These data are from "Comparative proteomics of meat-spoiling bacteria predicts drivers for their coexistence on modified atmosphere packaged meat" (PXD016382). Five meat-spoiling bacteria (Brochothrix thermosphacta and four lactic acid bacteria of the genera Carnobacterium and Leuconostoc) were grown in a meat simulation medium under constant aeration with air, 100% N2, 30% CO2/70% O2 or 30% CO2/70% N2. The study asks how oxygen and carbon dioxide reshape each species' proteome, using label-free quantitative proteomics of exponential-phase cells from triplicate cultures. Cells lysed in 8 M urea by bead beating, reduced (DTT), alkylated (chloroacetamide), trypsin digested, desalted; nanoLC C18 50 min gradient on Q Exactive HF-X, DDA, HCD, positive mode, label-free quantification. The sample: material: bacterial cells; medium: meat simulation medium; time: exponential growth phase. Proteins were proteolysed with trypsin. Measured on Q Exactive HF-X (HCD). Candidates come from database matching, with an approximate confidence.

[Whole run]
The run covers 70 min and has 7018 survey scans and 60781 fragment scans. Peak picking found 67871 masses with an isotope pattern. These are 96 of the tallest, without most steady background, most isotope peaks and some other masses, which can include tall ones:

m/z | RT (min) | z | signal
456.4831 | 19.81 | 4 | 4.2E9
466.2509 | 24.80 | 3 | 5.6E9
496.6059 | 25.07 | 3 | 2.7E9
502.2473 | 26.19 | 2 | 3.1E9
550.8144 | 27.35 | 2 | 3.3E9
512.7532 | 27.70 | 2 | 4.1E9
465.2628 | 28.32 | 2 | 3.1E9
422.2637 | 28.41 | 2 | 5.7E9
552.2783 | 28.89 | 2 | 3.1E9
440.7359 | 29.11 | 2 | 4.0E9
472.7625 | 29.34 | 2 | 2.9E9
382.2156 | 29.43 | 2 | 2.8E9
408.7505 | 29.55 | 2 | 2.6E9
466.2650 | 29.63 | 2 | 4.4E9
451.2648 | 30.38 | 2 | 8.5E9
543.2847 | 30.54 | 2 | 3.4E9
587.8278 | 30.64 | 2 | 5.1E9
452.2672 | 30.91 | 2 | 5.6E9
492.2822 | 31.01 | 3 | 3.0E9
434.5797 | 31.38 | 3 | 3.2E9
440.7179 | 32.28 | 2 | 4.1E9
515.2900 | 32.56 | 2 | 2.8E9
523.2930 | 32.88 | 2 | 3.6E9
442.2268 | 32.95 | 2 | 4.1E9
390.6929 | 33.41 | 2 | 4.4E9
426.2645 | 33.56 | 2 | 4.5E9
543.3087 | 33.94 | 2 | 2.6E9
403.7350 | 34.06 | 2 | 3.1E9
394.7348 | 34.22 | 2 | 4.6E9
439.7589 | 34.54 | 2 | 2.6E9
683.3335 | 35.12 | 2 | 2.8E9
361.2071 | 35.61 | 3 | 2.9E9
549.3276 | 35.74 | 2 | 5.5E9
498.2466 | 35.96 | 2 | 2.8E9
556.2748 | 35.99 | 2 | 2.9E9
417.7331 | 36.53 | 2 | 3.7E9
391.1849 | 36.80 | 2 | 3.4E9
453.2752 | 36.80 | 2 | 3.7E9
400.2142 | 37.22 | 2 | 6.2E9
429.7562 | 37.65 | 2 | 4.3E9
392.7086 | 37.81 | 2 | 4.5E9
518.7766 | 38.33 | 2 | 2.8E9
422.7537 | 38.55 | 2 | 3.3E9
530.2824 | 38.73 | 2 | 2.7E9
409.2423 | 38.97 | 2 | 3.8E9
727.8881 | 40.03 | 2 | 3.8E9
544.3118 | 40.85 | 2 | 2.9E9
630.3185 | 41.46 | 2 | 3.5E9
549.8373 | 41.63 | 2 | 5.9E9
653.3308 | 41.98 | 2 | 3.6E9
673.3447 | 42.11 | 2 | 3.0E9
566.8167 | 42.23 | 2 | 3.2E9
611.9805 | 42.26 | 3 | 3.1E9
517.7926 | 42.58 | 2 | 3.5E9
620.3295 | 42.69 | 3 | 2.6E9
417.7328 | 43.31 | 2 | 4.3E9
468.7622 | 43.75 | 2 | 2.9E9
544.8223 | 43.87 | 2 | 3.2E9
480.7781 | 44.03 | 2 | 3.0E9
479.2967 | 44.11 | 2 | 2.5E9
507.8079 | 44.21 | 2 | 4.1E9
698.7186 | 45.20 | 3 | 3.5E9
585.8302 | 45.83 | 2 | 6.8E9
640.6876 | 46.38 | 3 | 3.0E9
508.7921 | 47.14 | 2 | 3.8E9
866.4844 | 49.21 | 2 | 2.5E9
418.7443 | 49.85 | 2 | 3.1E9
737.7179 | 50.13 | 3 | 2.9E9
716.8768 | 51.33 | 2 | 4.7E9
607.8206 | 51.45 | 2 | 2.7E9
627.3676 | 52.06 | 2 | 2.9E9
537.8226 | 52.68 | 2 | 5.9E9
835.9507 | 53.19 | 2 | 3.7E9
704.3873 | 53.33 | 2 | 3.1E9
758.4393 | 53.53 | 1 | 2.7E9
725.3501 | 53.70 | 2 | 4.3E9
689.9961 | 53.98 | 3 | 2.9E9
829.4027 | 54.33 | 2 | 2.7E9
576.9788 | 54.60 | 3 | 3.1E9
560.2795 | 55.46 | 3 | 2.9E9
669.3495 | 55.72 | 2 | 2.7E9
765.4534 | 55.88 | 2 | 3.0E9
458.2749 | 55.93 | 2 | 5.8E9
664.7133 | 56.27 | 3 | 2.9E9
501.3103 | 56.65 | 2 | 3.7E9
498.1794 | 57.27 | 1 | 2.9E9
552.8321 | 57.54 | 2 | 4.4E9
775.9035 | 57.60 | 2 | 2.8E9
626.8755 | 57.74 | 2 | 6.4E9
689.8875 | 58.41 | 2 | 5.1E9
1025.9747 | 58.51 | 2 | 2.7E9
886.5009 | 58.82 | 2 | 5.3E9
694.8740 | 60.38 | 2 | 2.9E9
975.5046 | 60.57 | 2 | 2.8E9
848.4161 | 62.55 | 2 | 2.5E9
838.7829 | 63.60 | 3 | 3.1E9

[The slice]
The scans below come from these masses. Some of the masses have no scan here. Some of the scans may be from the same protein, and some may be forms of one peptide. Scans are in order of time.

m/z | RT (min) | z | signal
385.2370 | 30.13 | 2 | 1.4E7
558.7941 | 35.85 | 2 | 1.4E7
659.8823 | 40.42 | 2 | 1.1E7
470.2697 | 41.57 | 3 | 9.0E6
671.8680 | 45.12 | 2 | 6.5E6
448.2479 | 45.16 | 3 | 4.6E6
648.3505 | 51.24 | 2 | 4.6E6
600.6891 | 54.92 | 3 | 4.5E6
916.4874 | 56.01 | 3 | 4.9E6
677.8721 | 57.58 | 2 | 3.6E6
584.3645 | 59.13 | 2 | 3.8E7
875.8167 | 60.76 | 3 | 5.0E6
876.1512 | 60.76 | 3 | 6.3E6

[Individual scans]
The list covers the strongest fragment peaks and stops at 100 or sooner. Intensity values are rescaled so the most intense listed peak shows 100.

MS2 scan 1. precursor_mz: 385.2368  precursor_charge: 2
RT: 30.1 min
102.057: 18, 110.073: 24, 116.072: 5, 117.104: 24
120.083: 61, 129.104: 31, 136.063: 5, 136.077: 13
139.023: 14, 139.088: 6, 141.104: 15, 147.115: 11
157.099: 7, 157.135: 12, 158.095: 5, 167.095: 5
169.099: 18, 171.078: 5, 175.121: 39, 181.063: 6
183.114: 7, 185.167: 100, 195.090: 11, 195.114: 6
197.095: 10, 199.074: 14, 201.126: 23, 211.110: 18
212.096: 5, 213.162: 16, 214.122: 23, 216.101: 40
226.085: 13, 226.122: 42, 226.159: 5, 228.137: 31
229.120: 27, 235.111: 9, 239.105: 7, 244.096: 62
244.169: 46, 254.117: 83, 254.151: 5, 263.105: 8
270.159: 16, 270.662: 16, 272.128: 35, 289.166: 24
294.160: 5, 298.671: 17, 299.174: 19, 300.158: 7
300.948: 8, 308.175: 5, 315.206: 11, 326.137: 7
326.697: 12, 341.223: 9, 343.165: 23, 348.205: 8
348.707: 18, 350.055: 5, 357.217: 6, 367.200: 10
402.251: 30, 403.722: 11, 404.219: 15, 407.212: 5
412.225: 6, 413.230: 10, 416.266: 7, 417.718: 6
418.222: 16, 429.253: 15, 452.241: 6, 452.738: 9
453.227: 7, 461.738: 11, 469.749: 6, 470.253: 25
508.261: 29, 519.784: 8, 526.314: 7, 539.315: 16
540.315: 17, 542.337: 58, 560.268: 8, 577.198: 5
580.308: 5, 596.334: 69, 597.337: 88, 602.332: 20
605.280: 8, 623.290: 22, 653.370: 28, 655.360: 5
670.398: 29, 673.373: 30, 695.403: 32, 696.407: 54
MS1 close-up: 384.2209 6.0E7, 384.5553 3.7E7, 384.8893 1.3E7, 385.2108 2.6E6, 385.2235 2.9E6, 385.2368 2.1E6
Plausible peptides:
* VQINAPK (prob. 90%)
From: Exodeoxyribonuclease V subunit gamma (KIJ07_04115, A0ABS7V2L2)
Identified fragments:
m/z 129.104: y1-H2O
m/z 147.115: y1
m/z 211.110: b2-NH3
m/z 226.159: y2-H2O
m/z 228.137: b2
m/z 244.169: y2
m/z 315.206: y3
m/z 341.223: b3
m/z 412.225: y4-NH3
m/z 429.253: y4
m/z 542.337: y5
m/z 653.370: y6-NH3
m/z 670.398: y6
Likely interfering peptide: IVNEVGHINR (3+), giving y1 175.121, b2 213.162, y2 289.166, y3 402.251, y4 539.315, y5 596.334, y6 695.403

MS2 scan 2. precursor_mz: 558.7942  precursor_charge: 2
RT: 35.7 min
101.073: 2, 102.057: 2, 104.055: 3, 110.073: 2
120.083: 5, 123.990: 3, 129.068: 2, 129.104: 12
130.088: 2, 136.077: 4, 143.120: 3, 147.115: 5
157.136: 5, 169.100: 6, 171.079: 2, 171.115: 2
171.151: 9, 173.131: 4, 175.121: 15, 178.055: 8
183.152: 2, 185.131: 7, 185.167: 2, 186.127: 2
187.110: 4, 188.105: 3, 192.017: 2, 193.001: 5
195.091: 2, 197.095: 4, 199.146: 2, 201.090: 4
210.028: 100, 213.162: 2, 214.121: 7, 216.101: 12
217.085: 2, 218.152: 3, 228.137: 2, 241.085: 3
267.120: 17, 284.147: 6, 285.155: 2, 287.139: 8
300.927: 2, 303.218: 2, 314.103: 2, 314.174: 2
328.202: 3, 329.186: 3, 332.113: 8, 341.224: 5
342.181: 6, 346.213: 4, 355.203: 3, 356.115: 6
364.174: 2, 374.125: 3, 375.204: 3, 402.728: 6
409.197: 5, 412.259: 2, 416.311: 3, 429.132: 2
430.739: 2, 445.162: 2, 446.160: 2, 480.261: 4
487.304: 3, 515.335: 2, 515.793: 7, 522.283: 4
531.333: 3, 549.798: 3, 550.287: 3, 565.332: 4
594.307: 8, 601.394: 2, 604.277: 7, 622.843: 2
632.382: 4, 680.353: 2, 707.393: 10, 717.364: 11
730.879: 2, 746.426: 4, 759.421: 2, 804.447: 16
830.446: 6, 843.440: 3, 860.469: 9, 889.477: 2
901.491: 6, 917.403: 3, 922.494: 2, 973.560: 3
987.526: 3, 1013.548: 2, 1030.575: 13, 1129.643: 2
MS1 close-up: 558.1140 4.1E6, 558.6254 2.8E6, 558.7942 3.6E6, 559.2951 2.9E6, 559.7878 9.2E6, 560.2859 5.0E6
Plausible peptides:
* TNALINDAER (prob. 90%)
From: Exodeoxyribonuclease V subunit gamma (KIJ07_04115, A0ABS7V2L2)
Identified fragments:
m/z 102.057: E immonium
m/z 175.121: y1
m/z 188.105: a2
m/z 216.101: b2
m/z 287.139: b3
m/z 375.204: y3
m/z 604.277: y5
m/z 717.364: y6
m/z 830.446: y7
m/z 901.491: y8

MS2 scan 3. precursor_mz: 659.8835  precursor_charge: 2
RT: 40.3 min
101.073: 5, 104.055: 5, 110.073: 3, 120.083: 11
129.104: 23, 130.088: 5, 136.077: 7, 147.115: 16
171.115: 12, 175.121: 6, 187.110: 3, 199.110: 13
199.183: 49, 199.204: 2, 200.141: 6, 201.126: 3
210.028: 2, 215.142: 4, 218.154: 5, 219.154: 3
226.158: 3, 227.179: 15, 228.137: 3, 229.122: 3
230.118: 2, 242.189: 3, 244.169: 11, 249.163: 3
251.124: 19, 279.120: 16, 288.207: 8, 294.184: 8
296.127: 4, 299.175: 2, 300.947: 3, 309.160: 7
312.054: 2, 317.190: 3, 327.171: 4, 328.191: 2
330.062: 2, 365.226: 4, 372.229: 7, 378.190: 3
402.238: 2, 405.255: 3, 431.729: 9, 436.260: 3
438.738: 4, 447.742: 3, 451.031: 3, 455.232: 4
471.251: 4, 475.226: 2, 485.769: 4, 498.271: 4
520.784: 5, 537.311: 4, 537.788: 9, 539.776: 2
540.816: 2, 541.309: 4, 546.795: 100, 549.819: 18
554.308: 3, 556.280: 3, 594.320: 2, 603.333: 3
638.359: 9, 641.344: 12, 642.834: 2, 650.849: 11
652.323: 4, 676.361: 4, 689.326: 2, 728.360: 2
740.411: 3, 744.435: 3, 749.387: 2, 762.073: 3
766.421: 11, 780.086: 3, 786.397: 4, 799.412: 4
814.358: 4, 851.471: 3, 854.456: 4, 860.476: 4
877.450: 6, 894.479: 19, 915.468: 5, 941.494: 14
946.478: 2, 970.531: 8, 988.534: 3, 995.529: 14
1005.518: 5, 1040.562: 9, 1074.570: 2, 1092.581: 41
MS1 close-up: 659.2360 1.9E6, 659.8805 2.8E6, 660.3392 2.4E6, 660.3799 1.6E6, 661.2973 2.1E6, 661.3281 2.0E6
Plausible peptides:
* IIPTQQTTAAFK (prob. 99%)
From: Exodeoxyribonuclease V subunit gamma (KIJ07_04115, A0ABS7V2L2)
Identified fragments:
m/z 101.073: Q immonium
m/z 120.083: F immonium
m/z 129.104: y1-H2O
m/z 130.088: y1-NH3
m/z 147.115: y1
m/z 171.115: internal PT-CO
m/z 199.110: internal PT
m/z 199.183: a2
m/z 227.179: b2
m/z 230.118: internal TQ
m/z 294.184: y2
m/z 309.160: internal PTQ-H2O
m/z 327.171: internal PTQ
m/z 365.226: y3
m/z 436.260: y4
m/z 438.738: y8-H2O++
m/z 447.742: y8++
m/z 455.232: internal PTQQ
m/z 498.271: y9++
m/z 537.311: y5
m/z 537.788: y10-H2O++
m/z 546.795: y10++
m/z 556.280: internal PTQQT
m/z 603.333: y11++
m/z 638.359: y6
m/z 749.387: y7-NH3
m/z 766.421: y7
m/z 877.450: y8-NH3
m/z 894.479: y8
m/z 995.529: y9
m/z 1074.570: y10-H2O
m/z 1092.581: y10

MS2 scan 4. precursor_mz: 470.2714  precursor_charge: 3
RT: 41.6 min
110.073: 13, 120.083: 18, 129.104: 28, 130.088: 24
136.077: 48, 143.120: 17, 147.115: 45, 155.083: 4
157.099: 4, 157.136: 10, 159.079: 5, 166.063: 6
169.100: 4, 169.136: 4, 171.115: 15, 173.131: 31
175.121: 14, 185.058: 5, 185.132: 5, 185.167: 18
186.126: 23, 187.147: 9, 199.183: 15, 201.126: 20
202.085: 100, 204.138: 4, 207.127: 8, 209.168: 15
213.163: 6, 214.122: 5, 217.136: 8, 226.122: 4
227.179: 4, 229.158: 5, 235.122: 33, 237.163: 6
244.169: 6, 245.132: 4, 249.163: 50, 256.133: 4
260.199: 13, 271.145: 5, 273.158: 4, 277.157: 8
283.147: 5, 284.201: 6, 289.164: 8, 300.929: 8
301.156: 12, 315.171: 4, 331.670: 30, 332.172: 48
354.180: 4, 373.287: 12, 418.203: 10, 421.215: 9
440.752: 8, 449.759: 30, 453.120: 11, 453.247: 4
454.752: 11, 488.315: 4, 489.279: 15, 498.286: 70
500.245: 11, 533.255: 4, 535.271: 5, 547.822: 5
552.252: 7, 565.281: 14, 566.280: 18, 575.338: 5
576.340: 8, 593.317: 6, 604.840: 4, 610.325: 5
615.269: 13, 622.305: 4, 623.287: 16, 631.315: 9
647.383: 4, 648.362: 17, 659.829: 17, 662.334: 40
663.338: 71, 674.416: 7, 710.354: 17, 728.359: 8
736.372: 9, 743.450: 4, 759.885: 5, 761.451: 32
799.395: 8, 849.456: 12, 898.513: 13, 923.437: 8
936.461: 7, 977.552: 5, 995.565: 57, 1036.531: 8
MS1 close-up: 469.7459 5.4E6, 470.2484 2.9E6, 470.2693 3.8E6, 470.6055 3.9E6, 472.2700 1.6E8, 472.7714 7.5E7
Plausible peptides:
* ISNVPHSSVDLLK (prob. 99%)
From: Exodeoxyribonuclease V subunit gamma (KIJ07_04115, A0ABS7V2L2)
Identified fragments:
m/z 110.073: H immonium
m/z 129.104: y1-H2O
m/z 130.088: y1-NH3
m/z 147.115: y1
m/z 173.131: a2
m/z 187.147: y3++
m/z 201.126: b2
m/z 260.199: y2
m/z 301.156: internal SNV
m/z 315.171: b3
m/z 373.287: y3
m/z 440.752: y8-H2O++
m/z 449.759: y8++
m/z 488.315: y4
m/z 489.279: y9-H2O++
m/z 498.286: y9++
m/z 547.822: y10++
m/z 604.840: y11++
m/z 623.287: internal PHSSVD
m/z 648.362: y12++
m/z 674.416: y6
m/z 761.451: y7
m/z 898.513: y8
m/z 977.552: y9-H2O
m/z 995.565: y9

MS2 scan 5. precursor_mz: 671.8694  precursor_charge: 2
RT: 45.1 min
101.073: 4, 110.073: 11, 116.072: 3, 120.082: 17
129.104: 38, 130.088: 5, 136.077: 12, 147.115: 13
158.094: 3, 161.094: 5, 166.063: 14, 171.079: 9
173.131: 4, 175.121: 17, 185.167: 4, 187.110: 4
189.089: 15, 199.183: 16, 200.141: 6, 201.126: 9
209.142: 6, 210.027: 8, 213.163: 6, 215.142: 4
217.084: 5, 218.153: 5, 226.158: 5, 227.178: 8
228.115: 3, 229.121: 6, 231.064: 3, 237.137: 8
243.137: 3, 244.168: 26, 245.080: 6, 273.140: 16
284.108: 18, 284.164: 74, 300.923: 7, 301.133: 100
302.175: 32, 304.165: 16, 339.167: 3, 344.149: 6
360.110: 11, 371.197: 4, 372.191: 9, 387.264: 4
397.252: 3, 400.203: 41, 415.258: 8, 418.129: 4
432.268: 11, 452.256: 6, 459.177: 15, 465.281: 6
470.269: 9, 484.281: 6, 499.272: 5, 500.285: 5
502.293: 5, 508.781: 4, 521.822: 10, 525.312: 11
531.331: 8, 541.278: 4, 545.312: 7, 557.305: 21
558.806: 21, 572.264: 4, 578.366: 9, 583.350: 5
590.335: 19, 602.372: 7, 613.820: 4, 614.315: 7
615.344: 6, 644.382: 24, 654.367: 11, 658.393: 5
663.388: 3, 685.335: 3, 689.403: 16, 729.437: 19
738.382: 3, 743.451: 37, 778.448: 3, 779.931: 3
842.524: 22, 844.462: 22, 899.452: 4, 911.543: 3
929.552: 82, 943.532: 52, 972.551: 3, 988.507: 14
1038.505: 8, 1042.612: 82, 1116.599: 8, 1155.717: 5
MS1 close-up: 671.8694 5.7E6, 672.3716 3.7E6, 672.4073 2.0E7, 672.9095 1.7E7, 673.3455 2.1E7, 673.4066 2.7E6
Plausible peptides:
* YHVVDAILEQR (prob. 99%)
From: Exodeoxyribonuclease V subunit gamma (KIJ07_04115, A0ABS7V2L2)
Identified fragments:
m/z 101.073: Q immonium
m/z 110.073: H immonium
m/z 136.077: Y immonium
m/z 158.094: y1-NH3
m/z 175.121: y1
m/z 273.140: a2
m/z 301.133: b2
m/z 371.197: internal LEQ
m/z 400.203: b3
m/z 484.281: internal ILEQ
m/z 499.272: b4
m/z 545.312: y4
m/z 590.335: y10++
m/z 658.393: y5
m/z 685.335: b6
m/z 729.437: y6
m/z 844.462: y7
m/z 943.532: y8

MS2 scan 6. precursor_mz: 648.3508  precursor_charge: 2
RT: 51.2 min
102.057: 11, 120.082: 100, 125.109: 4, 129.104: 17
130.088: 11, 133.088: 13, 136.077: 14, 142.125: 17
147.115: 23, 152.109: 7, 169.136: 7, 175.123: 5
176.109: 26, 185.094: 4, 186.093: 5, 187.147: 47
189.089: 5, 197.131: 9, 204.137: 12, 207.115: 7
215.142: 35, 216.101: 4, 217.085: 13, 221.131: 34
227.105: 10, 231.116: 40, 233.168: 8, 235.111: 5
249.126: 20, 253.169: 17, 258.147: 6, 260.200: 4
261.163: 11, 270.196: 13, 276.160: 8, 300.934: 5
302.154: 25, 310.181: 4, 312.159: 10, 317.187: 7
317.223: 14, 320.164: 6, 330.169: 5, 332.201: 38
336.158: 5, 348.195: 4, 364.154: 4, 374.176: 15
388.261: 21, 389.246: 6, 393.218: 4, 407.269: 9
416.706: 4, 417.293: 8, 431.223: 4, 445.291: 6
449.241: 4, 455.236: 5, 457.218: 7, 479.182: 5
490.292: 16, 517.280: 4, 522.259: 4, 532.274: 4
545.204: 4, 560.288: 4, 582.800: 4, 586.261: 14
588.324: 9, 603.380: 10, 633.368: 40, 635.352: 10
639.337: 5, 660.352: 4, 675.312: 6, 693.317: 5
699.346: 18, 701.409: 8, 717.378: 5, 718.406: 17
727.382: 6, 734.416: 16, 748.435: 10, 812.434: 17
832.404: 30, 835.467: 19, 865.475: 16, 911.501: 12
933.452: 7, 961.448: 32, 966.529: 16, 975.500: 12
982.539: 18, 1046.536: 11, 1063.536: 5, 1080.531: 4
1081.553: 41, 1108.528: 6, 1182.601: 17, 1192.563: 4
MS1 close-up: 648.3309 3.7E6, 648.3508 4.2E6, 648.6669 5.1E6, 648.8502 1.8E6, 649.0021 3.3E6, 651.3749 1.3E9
Plausible peptides:
* LTDTFDITIEK (prob. 99%)
From: Exodeoxyribonuclease V subunit gamma (KIJ07_04115, A0ABS7V2L2)
Identified fragments:
m/z 102.057: E immonium
m/z 120.082: F immonium
m/z 129.104: y1-H2O
m/z 130.088: y1-NH3
m/z 147.115: y1
m/z 187.147: a2
m/z 197.131: b2-H2O
m/z 215.142: b2
m/z 258.147: y2-H2O
m/z 276.160: y2
m/z 312.159: b3-H2O
m/z 330.169: b3
m/z 364.154: internal DTF
m/z 389.246: y3
m/z 431.223: b4
m/z 479.182: internal DTFD
m/z 490.292: y4
m/z 532.274: y9-H2O++
m/z 582.800: y10-H2O++
m/z 603.380: y5
m/z 639.337: parent-H2O++
m/z 675.312: b6-H2O
m/z 693.317: b6
m/z 718.406: y6
m/z 865.475: y7
m/z 966.529: y8
m/z 1063.536: y9-H2O
m/z 1081.553: y9
m/z 1182.601: y10

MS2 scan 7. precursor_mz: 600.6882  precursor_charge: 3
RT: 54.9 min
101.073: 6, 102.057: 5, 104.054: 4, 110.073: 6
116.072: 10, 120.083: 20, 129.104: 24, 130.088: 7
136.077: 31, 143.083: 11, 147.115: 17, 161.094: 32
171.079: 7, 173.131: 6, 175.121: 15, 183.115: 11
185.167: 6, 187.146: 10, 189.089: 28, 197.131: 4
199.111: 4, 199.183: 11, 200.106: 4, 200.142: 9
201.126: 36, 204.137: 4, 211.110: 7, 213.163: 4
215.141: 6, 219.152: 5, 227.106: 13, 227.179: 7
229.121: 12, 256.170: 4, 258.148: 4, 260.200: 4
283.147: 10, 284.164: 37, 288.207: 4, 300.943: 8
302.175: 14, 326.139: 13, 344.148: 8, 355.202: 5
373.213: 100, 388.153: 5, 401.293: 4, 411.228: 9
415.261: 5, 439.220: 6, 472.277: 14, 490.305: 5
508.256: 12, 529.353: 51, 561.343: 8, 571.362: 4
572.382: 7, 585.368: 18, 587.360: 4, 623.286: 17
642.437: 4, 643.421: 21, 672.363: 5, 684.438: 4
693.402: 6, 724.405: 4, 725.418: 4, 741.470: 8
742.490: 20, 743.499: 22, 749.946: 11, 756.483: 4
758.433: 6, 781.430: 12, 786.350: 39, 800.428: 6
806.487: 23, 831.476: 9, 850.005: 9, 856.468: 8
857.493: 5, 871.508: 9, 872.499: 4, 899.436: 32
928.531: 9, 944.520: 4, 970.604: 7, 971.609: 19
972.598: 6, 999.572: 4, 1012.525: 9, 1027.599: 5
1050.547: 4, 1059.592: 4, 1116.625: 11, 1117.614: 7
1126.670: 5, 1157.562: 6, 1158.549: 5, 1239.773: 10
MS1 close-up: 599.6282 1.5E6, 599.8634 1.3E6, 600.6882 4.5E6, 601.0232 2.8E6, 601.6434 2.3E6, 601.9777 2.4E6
Plausible peptides:
* TSLLRPYLDGVLVPEK (prob. 99%)
From: Exodeoxyribonuclease V subunit gamma (KIJ07_04115, A0ABS7V2L2)
Identified fragments:
m/z 102.057: E immonium
m/z 129.104: y1-H2O
m/z 130.088: y1-NH3
m/z 136.077: Y immonium
m/z 147.115: y1
m/z 161.094: a2
m/z 171.079: b2-H2O
m/z 189.089: b2
m/z 258.148: y2-H2O
m/z 284.164: b3-H2O
m/z 302.175: b3
m/z 355.202: y3-H2O
m/z 373.213: y3
m/z 415.261: b4
m/z 472.277: y4
m/z 571.362: b5
m/z 585.368: y5
m/z 684.438: y6
m/z 693.402: y12++
m/z 749.946: y13++
m/z 806.487: y14++
m/z 831.476: b7
m/z 850.005: y15++
m/z 1059.592: b9
m/z 1116.625: b10
Likely interfering peptide: EVDIVAAQLLK (2+), giving b2 229.121, y2 260.200, b3 344.148, y5 572.382, y6 643.421, y7 742.490, y9 970.604

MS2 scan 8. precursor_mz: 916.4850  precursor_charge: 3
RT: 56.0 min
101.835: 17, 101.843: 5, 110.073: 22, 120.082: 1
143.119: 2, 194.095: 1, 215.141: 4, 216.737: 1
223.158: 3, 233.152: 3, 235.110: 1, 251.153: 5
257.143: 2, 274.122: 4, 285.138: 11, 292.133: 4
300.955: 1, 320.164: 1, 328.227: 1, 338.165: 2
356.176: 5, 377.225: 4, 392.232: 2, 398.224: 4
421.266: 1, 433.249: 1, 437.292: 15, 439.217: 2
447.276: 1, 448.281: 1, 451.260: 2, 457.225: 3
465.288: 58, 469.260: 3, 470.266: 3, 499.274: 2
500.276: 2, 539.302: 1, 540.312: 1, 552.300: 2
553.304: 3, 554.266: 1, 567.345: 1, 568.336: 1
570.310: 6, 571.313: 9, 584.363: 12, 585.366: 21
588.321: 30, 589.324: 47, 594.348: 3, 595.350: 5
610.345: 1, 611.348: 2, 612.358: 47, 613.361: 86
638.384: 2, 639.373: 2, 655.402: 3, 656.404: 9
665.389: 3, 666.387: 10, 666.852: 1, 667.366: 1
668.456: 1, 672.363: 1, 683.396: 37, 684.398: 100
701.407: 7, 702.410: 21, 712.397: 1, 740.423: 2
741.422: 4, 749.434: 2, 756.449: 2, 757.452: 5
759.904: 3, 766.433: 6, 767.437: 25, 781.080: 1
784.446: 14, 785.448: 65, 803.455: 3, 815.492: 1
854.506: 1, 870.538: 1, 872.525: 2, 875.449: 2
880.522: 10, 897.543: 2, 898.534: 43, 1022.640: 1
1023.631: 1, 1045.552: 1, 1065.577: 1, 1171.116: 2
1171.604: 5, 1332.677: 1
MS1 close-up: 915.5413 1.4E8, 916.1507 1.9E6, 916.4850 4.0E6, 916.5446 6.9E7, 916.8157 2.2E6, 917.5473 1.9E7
Plausible peptides:
* FSGIPNNLDQLTISEAGIVQSNHYK selected as M+2 (prob. 40%)
* something unlisted (prob. 60%)
From: Exodeoxyribonuclease V subunit gamma (KIJ07_04115, A0ABS7V2L2), if the peptide is right
Identified fragments:
m/z 110.073: H immonium
m/z 120.082: F immonium
m/z 235.110: b2
m/z 274.122: b3-H2O
m/z 292.133: b3
m/z 666.852: y12++
m/z 875.449: y7
m/z 1045.552: y9
m/z 1065.577: y19++
m/z 1171.116: y21++
m/z 1332.677: y12

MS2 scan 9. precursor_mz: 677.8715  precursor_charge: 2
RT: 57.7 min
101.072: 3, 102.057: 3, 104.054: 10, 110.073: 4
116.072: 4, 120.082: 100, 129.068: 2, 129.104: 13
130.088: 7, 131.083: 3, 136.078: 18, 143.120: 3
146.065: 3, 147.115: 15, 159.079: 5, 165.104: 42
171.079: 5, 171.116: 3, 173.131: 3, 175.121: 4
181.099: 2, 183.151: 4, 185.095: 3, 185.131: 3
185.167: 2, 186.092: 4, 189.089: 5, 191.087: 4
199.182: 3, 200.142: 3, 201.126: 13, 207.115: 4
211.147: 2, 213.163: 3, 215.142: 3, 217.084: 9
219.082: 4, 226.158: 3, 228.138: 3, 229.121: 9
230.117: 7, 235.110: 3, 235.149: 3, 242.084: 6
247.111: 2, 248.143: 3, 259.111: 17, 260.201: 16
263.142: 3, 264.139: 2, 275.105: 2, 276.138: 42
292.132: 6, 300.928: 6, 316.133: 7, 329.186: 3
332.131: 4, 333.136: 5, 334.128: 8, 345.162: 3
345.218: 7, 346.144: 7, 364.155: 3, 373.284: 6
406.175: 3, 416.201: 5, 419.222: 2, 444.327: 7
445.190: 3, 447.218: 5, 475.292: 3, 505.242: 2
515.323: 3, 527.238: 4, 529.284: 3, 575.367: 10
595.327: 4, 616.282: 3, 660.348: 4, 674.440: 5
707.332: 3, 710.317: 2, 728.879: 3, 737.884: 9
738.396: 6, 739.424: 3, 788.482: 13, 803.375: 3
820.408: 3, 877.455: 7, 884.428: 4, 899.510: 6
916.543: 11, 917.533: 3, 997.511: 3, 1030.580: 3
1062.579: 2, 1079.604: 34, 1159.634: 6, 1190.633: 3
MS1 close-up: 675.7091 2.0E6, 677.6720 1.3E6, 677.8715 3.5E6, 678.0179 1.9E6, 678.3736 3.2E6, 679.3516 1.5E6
Plausible peptides:
* FQYQNVMAILK (prob. 99%)
From: Exodeoxyribonuclease V subunit gamma (KIJ07_04115, A0ABS7V2L2)
Identified fragments:
m/z 101.072: Q immonium
m/z 104.054: M immonium
m/z 120.082: F immonium
m/z 129.104: y1-H2O
m/z 130.088: y1-NH3
m/z 136.078: Y immonium
m/z 147.115: y1
m/z 185.131: internal AI
m/z 248.143: a2
m/z 259.111: b2-NH3
m/z 260.201: y2
m/z 264.139: internal QY-CO
m/z 276.138: b2
m/z 292.132: internal QY
m/z 345.162: internal NVM
m/z 373.284: y3
m/z 406.175: internal YQN
m/z 416.201: internal NVMA
m/z 444.327: y4
m/z 575.367: y5
m/z 674.440: y6
m/z 788.482: y7
m/z 899.510: y8-NH3
m/z 916.543: y8
m/z 1062.579: y9-NH3
m/z 1079.604: y9
m/z 1190.633: y10-NH3

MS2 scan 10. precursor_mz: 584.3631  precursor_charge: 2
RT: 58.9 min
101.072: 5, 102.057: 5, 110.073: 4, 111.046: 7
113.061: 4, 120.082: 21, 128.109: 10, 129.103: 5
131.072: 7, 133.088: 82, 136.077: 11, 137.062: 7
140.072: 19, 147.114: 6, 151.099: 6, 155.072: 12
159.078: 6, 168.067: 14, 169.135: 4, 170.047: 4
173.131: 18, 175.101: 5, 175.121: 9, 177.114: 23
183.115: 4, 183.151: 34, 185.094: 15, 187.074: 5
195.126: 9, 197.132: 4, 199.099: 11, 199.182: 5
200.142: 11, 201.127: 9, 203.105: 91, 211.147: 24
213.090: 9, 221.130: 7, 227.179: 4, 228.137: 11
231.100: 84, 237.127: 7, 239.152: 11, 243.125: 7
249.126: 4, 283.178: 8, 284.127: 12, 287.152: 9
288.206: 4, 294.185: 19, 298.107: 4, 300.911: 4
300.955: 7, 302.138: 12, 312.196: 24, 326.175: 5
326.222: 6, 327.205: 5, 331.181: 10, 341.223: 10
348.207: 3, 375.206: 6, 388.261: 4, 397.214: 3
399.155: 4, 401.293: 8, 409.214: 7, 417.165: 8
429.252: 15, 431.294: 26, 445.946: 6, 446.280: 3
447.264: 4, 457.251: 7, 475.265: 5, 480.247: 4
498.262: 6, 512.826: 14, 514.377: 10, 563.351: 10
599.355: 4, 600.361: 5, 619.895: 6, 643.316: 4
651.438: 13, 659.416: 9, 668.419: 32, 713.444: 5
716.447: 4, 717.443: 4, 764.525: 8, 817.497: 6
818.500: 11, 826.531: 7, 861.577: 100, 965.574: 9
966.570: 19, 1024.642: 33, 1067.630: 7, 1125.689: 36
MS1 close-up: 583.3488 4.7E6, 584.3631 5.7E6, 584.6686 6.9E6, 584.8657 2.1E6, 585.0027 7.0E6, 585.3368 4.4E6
Plausible peptides: unidentified

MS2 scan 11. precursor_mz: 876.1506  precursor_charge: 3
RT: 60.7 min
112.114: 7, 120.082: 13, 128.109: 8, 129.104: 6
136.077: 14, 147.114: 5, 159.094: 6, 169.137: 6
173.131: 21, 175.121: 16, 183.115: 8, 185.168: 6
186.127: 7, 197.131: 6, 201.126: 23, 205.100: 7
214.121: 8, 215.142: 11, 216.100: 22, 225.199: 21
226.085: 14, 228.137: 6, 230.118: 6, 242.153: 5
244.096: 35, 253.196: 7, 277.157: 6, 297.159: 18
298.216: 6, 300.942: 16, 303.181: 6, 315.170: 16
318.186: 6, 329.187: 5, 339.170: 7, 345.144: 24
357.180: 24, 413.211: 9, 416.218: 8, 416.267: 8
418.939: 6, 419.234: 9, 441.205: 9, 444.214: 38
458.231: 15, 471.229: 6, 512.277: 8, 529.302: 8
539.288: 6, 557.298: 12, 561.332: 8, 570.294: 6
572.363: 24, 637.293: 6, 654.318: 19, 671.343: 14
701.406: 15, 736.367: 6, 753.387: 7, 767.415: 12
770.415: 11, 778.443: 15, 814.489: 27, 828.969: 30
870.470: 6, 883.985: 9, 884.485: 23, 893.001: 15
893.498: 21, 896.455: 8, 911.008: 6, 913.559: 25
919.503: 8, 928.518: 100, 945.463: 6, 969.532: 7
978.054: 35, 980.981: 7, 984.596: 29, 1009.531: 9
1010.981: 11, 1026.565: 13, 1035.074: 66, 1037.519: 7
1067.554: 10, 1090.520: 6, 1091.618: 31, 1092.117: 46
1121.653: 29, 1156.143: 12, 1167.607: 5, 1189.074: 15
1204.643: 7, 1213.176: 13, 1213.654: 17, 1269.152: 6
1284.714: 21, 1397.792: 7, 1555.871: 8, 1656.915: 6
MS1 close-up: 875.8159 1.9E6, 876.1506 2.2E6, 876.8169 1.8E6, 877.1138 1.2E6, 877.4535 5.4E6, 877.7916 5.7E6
Plausible peptides:
* VTNELNVAQTGTLYHAVLEGVLQR selected as M+1 (prob. 99%)
From: Exodeoxyribonuclease V subunit gamma (KIJ07_04115, A0ABS7V2L2)
Identified fragments:
m/z 136.077: Y immonium
m/z 173.131: a2
m/z 175.121: y1
m/z 183.115: b2-H2O
m/z 186.127: internal NV-CO
m/z 197.131: internal TL-H2O
m/z 201.126: b2
m/z 214.121: internal NV
m/z 215.142: internal TL
m/z 216.100: internal TN
m/z 226.085: internal NE-H2O
m/z 228.137: internal LN
m/z 230.118: internal QT
m/z 242.153: internal LQ
m/z 244.096: internal NE
m/z 277.157: internal LY
m/z 297.159: b3-H2O
m/z 303.181: y2
m/z 315.170: b3
m/z 339.170: internal NEL-H2O
m/z 345.144: internal TNE
m/z 357.180: internal NEL
m/z 416.218: a4
m/z 416.267: y3
m/z 444.214: b4
m/z 458.231: internal TNEL
m/z 471.229: internal NELN
m/z 529.302: a5
m/z 539.288: b5-H2O
m/z 557.298: b5
m/z 561.332: y10++
m/z 572.363: y5
m/z 654.318: b6-NH3
m/z 671.343: b6
m/z 701.406: y6
m/z 753.387: b7-NH3
m/z 770.415: b7
m/z 778.443: y14++
m/z 814.489: y7
m/z 828.969: y15++
m/z 883.985: y16-H2O++
m/z 884.485: y16-NH3++
m/z 893.001: y16++
m/z 893.498: y16++ iso1
m/z 913.559: y8
m/z 919.503: y17-H2O++
m/z 928.518: y17++
m/z 969.532: y18-NH3++
m/z 978.054: y18++
m/z 984.596: y9
m/z 1026.565: y19-NH3++
m/z 1035.074: y19++
m/z 1091.618: y20++
m/z 1092.117: y20++ iso1
m/z 1121.653: y10
m/z 1156.143: y21++
m/z 1204.643: y22-NH3++
m/z 1284.714: y11
m/z 1555.871: y14
m/z 1656.915: y15

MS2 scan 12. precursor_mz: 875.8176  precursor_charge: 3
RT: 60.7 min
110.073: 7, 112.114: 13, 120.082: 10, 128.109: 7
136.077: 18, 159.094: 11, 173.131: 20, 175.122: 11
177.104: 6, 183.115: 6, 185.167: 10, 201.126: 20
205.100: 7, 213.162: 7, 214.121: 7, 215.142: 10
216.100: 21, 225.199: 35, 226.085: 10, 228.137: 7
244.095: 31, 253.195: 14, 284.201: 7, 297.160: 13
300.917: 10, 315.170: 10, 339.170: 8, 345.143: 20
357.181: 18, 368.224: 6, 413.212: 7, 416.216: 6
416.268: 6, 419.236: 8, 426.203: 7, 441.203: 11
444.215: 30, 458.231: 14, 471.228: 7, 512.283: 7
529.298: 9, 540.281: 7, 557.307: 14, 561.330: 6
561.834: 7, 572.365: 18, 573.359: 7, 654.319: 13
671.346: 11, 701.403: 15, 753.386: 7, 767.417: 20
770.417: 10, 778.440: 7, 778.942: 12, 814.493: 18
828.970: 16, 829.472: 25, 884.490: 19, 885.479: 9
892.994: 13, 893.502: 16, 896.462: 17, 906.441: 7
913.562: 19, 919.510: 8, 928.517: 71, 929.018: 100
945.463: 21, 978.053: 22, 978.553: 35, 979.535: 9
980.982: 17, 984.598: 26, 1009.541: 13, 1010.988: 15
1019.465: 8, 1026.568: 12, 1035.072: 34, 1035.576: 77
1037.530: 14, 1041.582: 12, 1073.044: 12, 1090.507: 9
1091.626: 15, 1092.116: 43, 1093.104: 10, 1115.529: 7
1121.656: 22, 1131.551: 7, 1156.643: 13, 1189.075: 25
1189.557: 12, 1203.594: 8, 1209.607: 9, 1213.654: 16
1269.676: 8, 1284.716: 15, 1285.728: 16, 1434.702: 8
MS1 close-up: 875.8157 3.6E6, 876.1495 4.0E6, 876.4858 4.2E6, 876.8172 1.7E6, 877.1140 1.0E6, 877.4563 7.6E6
Plausible peptides:
* VTNELNVAQTGTLYHAVLEGVLQR (prob. 99%)
From: Exodeoxyribonuclease V subunit gamma (KIJ07_04115, A0ABS7V2L2)
Identified fragments:
m/z 110.073: H immonium
m/z 136.077: Y immonium
m/z 173.131: a2
m/z 175.122: y1
m/z 183.115: b2-H2O
m/z 201.126: b2
m/z 284.201: internal AVL
m/z 297.160: b3-H2O
m/z 315.170: b3
m/z 339.170: internal NEL-H2O
m/z 345.143: internal TNE
m/z 357.181: internal NEL
m/z 416.216: a4
m/z 416.268: y3
m/z 426.203: b4-H2O
m/z 444.215: b4
m/z 458.231: internal TNEL
m/z 471.228: internal NELN
m/z 561.330: y10++
m/z 561.834: y10++ iso1
m/z 572.365: y5
m/z 654.319: b6-NH3
m/z 671.346: b6
m/z 701.403: y6
m/z 753.386: b7-NH3
m/z 770.417: b7
m/z 778.440: y14++
m/z 778.942: y14++ iso1
m/z 814.493: y7
m/z 828.970: y15++
m/z 829.472: y15++ iso1
m/z 884.490: y16-NH3++
m/z 892.994: y16++
m/z 893.502: y16++ iso1
m/z 913.562: y8
m/z 919.510: y17-H2O++
m/z 928.517: y17++
m/z 929.018: y17++ iso1
m/z 978.053: y18++
m/z 978.553: y18++ iso1
m/z 984.598: y9
m/z 1026.568: y19-NH3++
m/z 1035.072: y19++
m/z 1035.576: y19++ iso1
m/z 1091.626: y20++
m/z 1121.656: y10
m/z 1284.716: y11
m/z 1285.728: y11 iso1

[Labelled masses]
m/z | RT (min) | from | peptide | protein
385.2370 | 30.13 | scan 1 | VQINAPK | Exodeoxyribonuclease V subunit gamma (A0ABS7V2L2)
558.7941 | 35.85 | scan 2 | TNALINDAER | Exodeoxyribonuclease V subunit gamma (A0ABS7V2L2)
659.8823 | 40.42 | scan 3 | IIPTQQTTAAFK | Exodeoxyribonuclease V subunit gamma (A0ABS7V2L2)
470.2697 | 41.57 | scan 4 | ISNVPHSSVDLLK | Exodeoxyribonuclease V subunit gamma (A0ABS7V2L2)
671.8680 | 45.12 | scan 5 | YHVVDAILEQR | Exodeoxyribonuclease V subunit gamma (A0ABS7V2L2)
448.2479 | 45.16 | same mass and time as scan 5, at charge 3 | YHVVDAILEQR | Exodeoxyribonuclease V subunit gamma (A0ABS7V2L2)
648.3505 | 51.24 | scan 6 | LTDTFDITIEK | Exodeoxyribonuclease V subunit gamma (A0ABS7V2L2)
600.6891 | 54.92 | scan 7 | TSLLRPYLDGVLVPEK | Exodeoxyribonuclease V subunit gamma (A0ABS7V2L2)
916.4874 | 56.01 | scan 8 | FSGIPNNLDQLTISEAGIVQSNHYK selected as M+2 (only a guess) | Exodeoxyribonuclease V subunit gamma (A0ABS7V2L2), if the peptide is right
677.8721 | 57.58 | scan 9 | FQYQNVMAILK | Exodeoxyribonuclease V subunit gamma (A0ABS7V2L2)
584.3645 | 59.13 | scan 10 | unknown | -
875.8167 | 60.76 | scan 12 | VTNELNVAQTGTLYHAVLEGVLQR | Exodeoxyribonuclease V subunit gamma (A0ABS7V2L2)
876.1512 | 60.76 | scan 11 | VTNELNVAQTGTLYHAVLEGVLQR selected as M+1 | Exodeoxyribonuclease V subunit gamma (A0ABS7V2L2)

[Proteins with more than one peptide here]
- Scans 1, 2, 3, 4, 5, 6, 7, 9, 11 and 12: 9 peptides of Exodeoxyribonuclease V subunit gamma (KIJ07_04115, A0ABS7V2L2). These scans cover residues 279-285, 406-432, 527-537, 635-644, 709-732, 748-759 and 831-854 of its 1178 residues. Scan 8 may belong here too.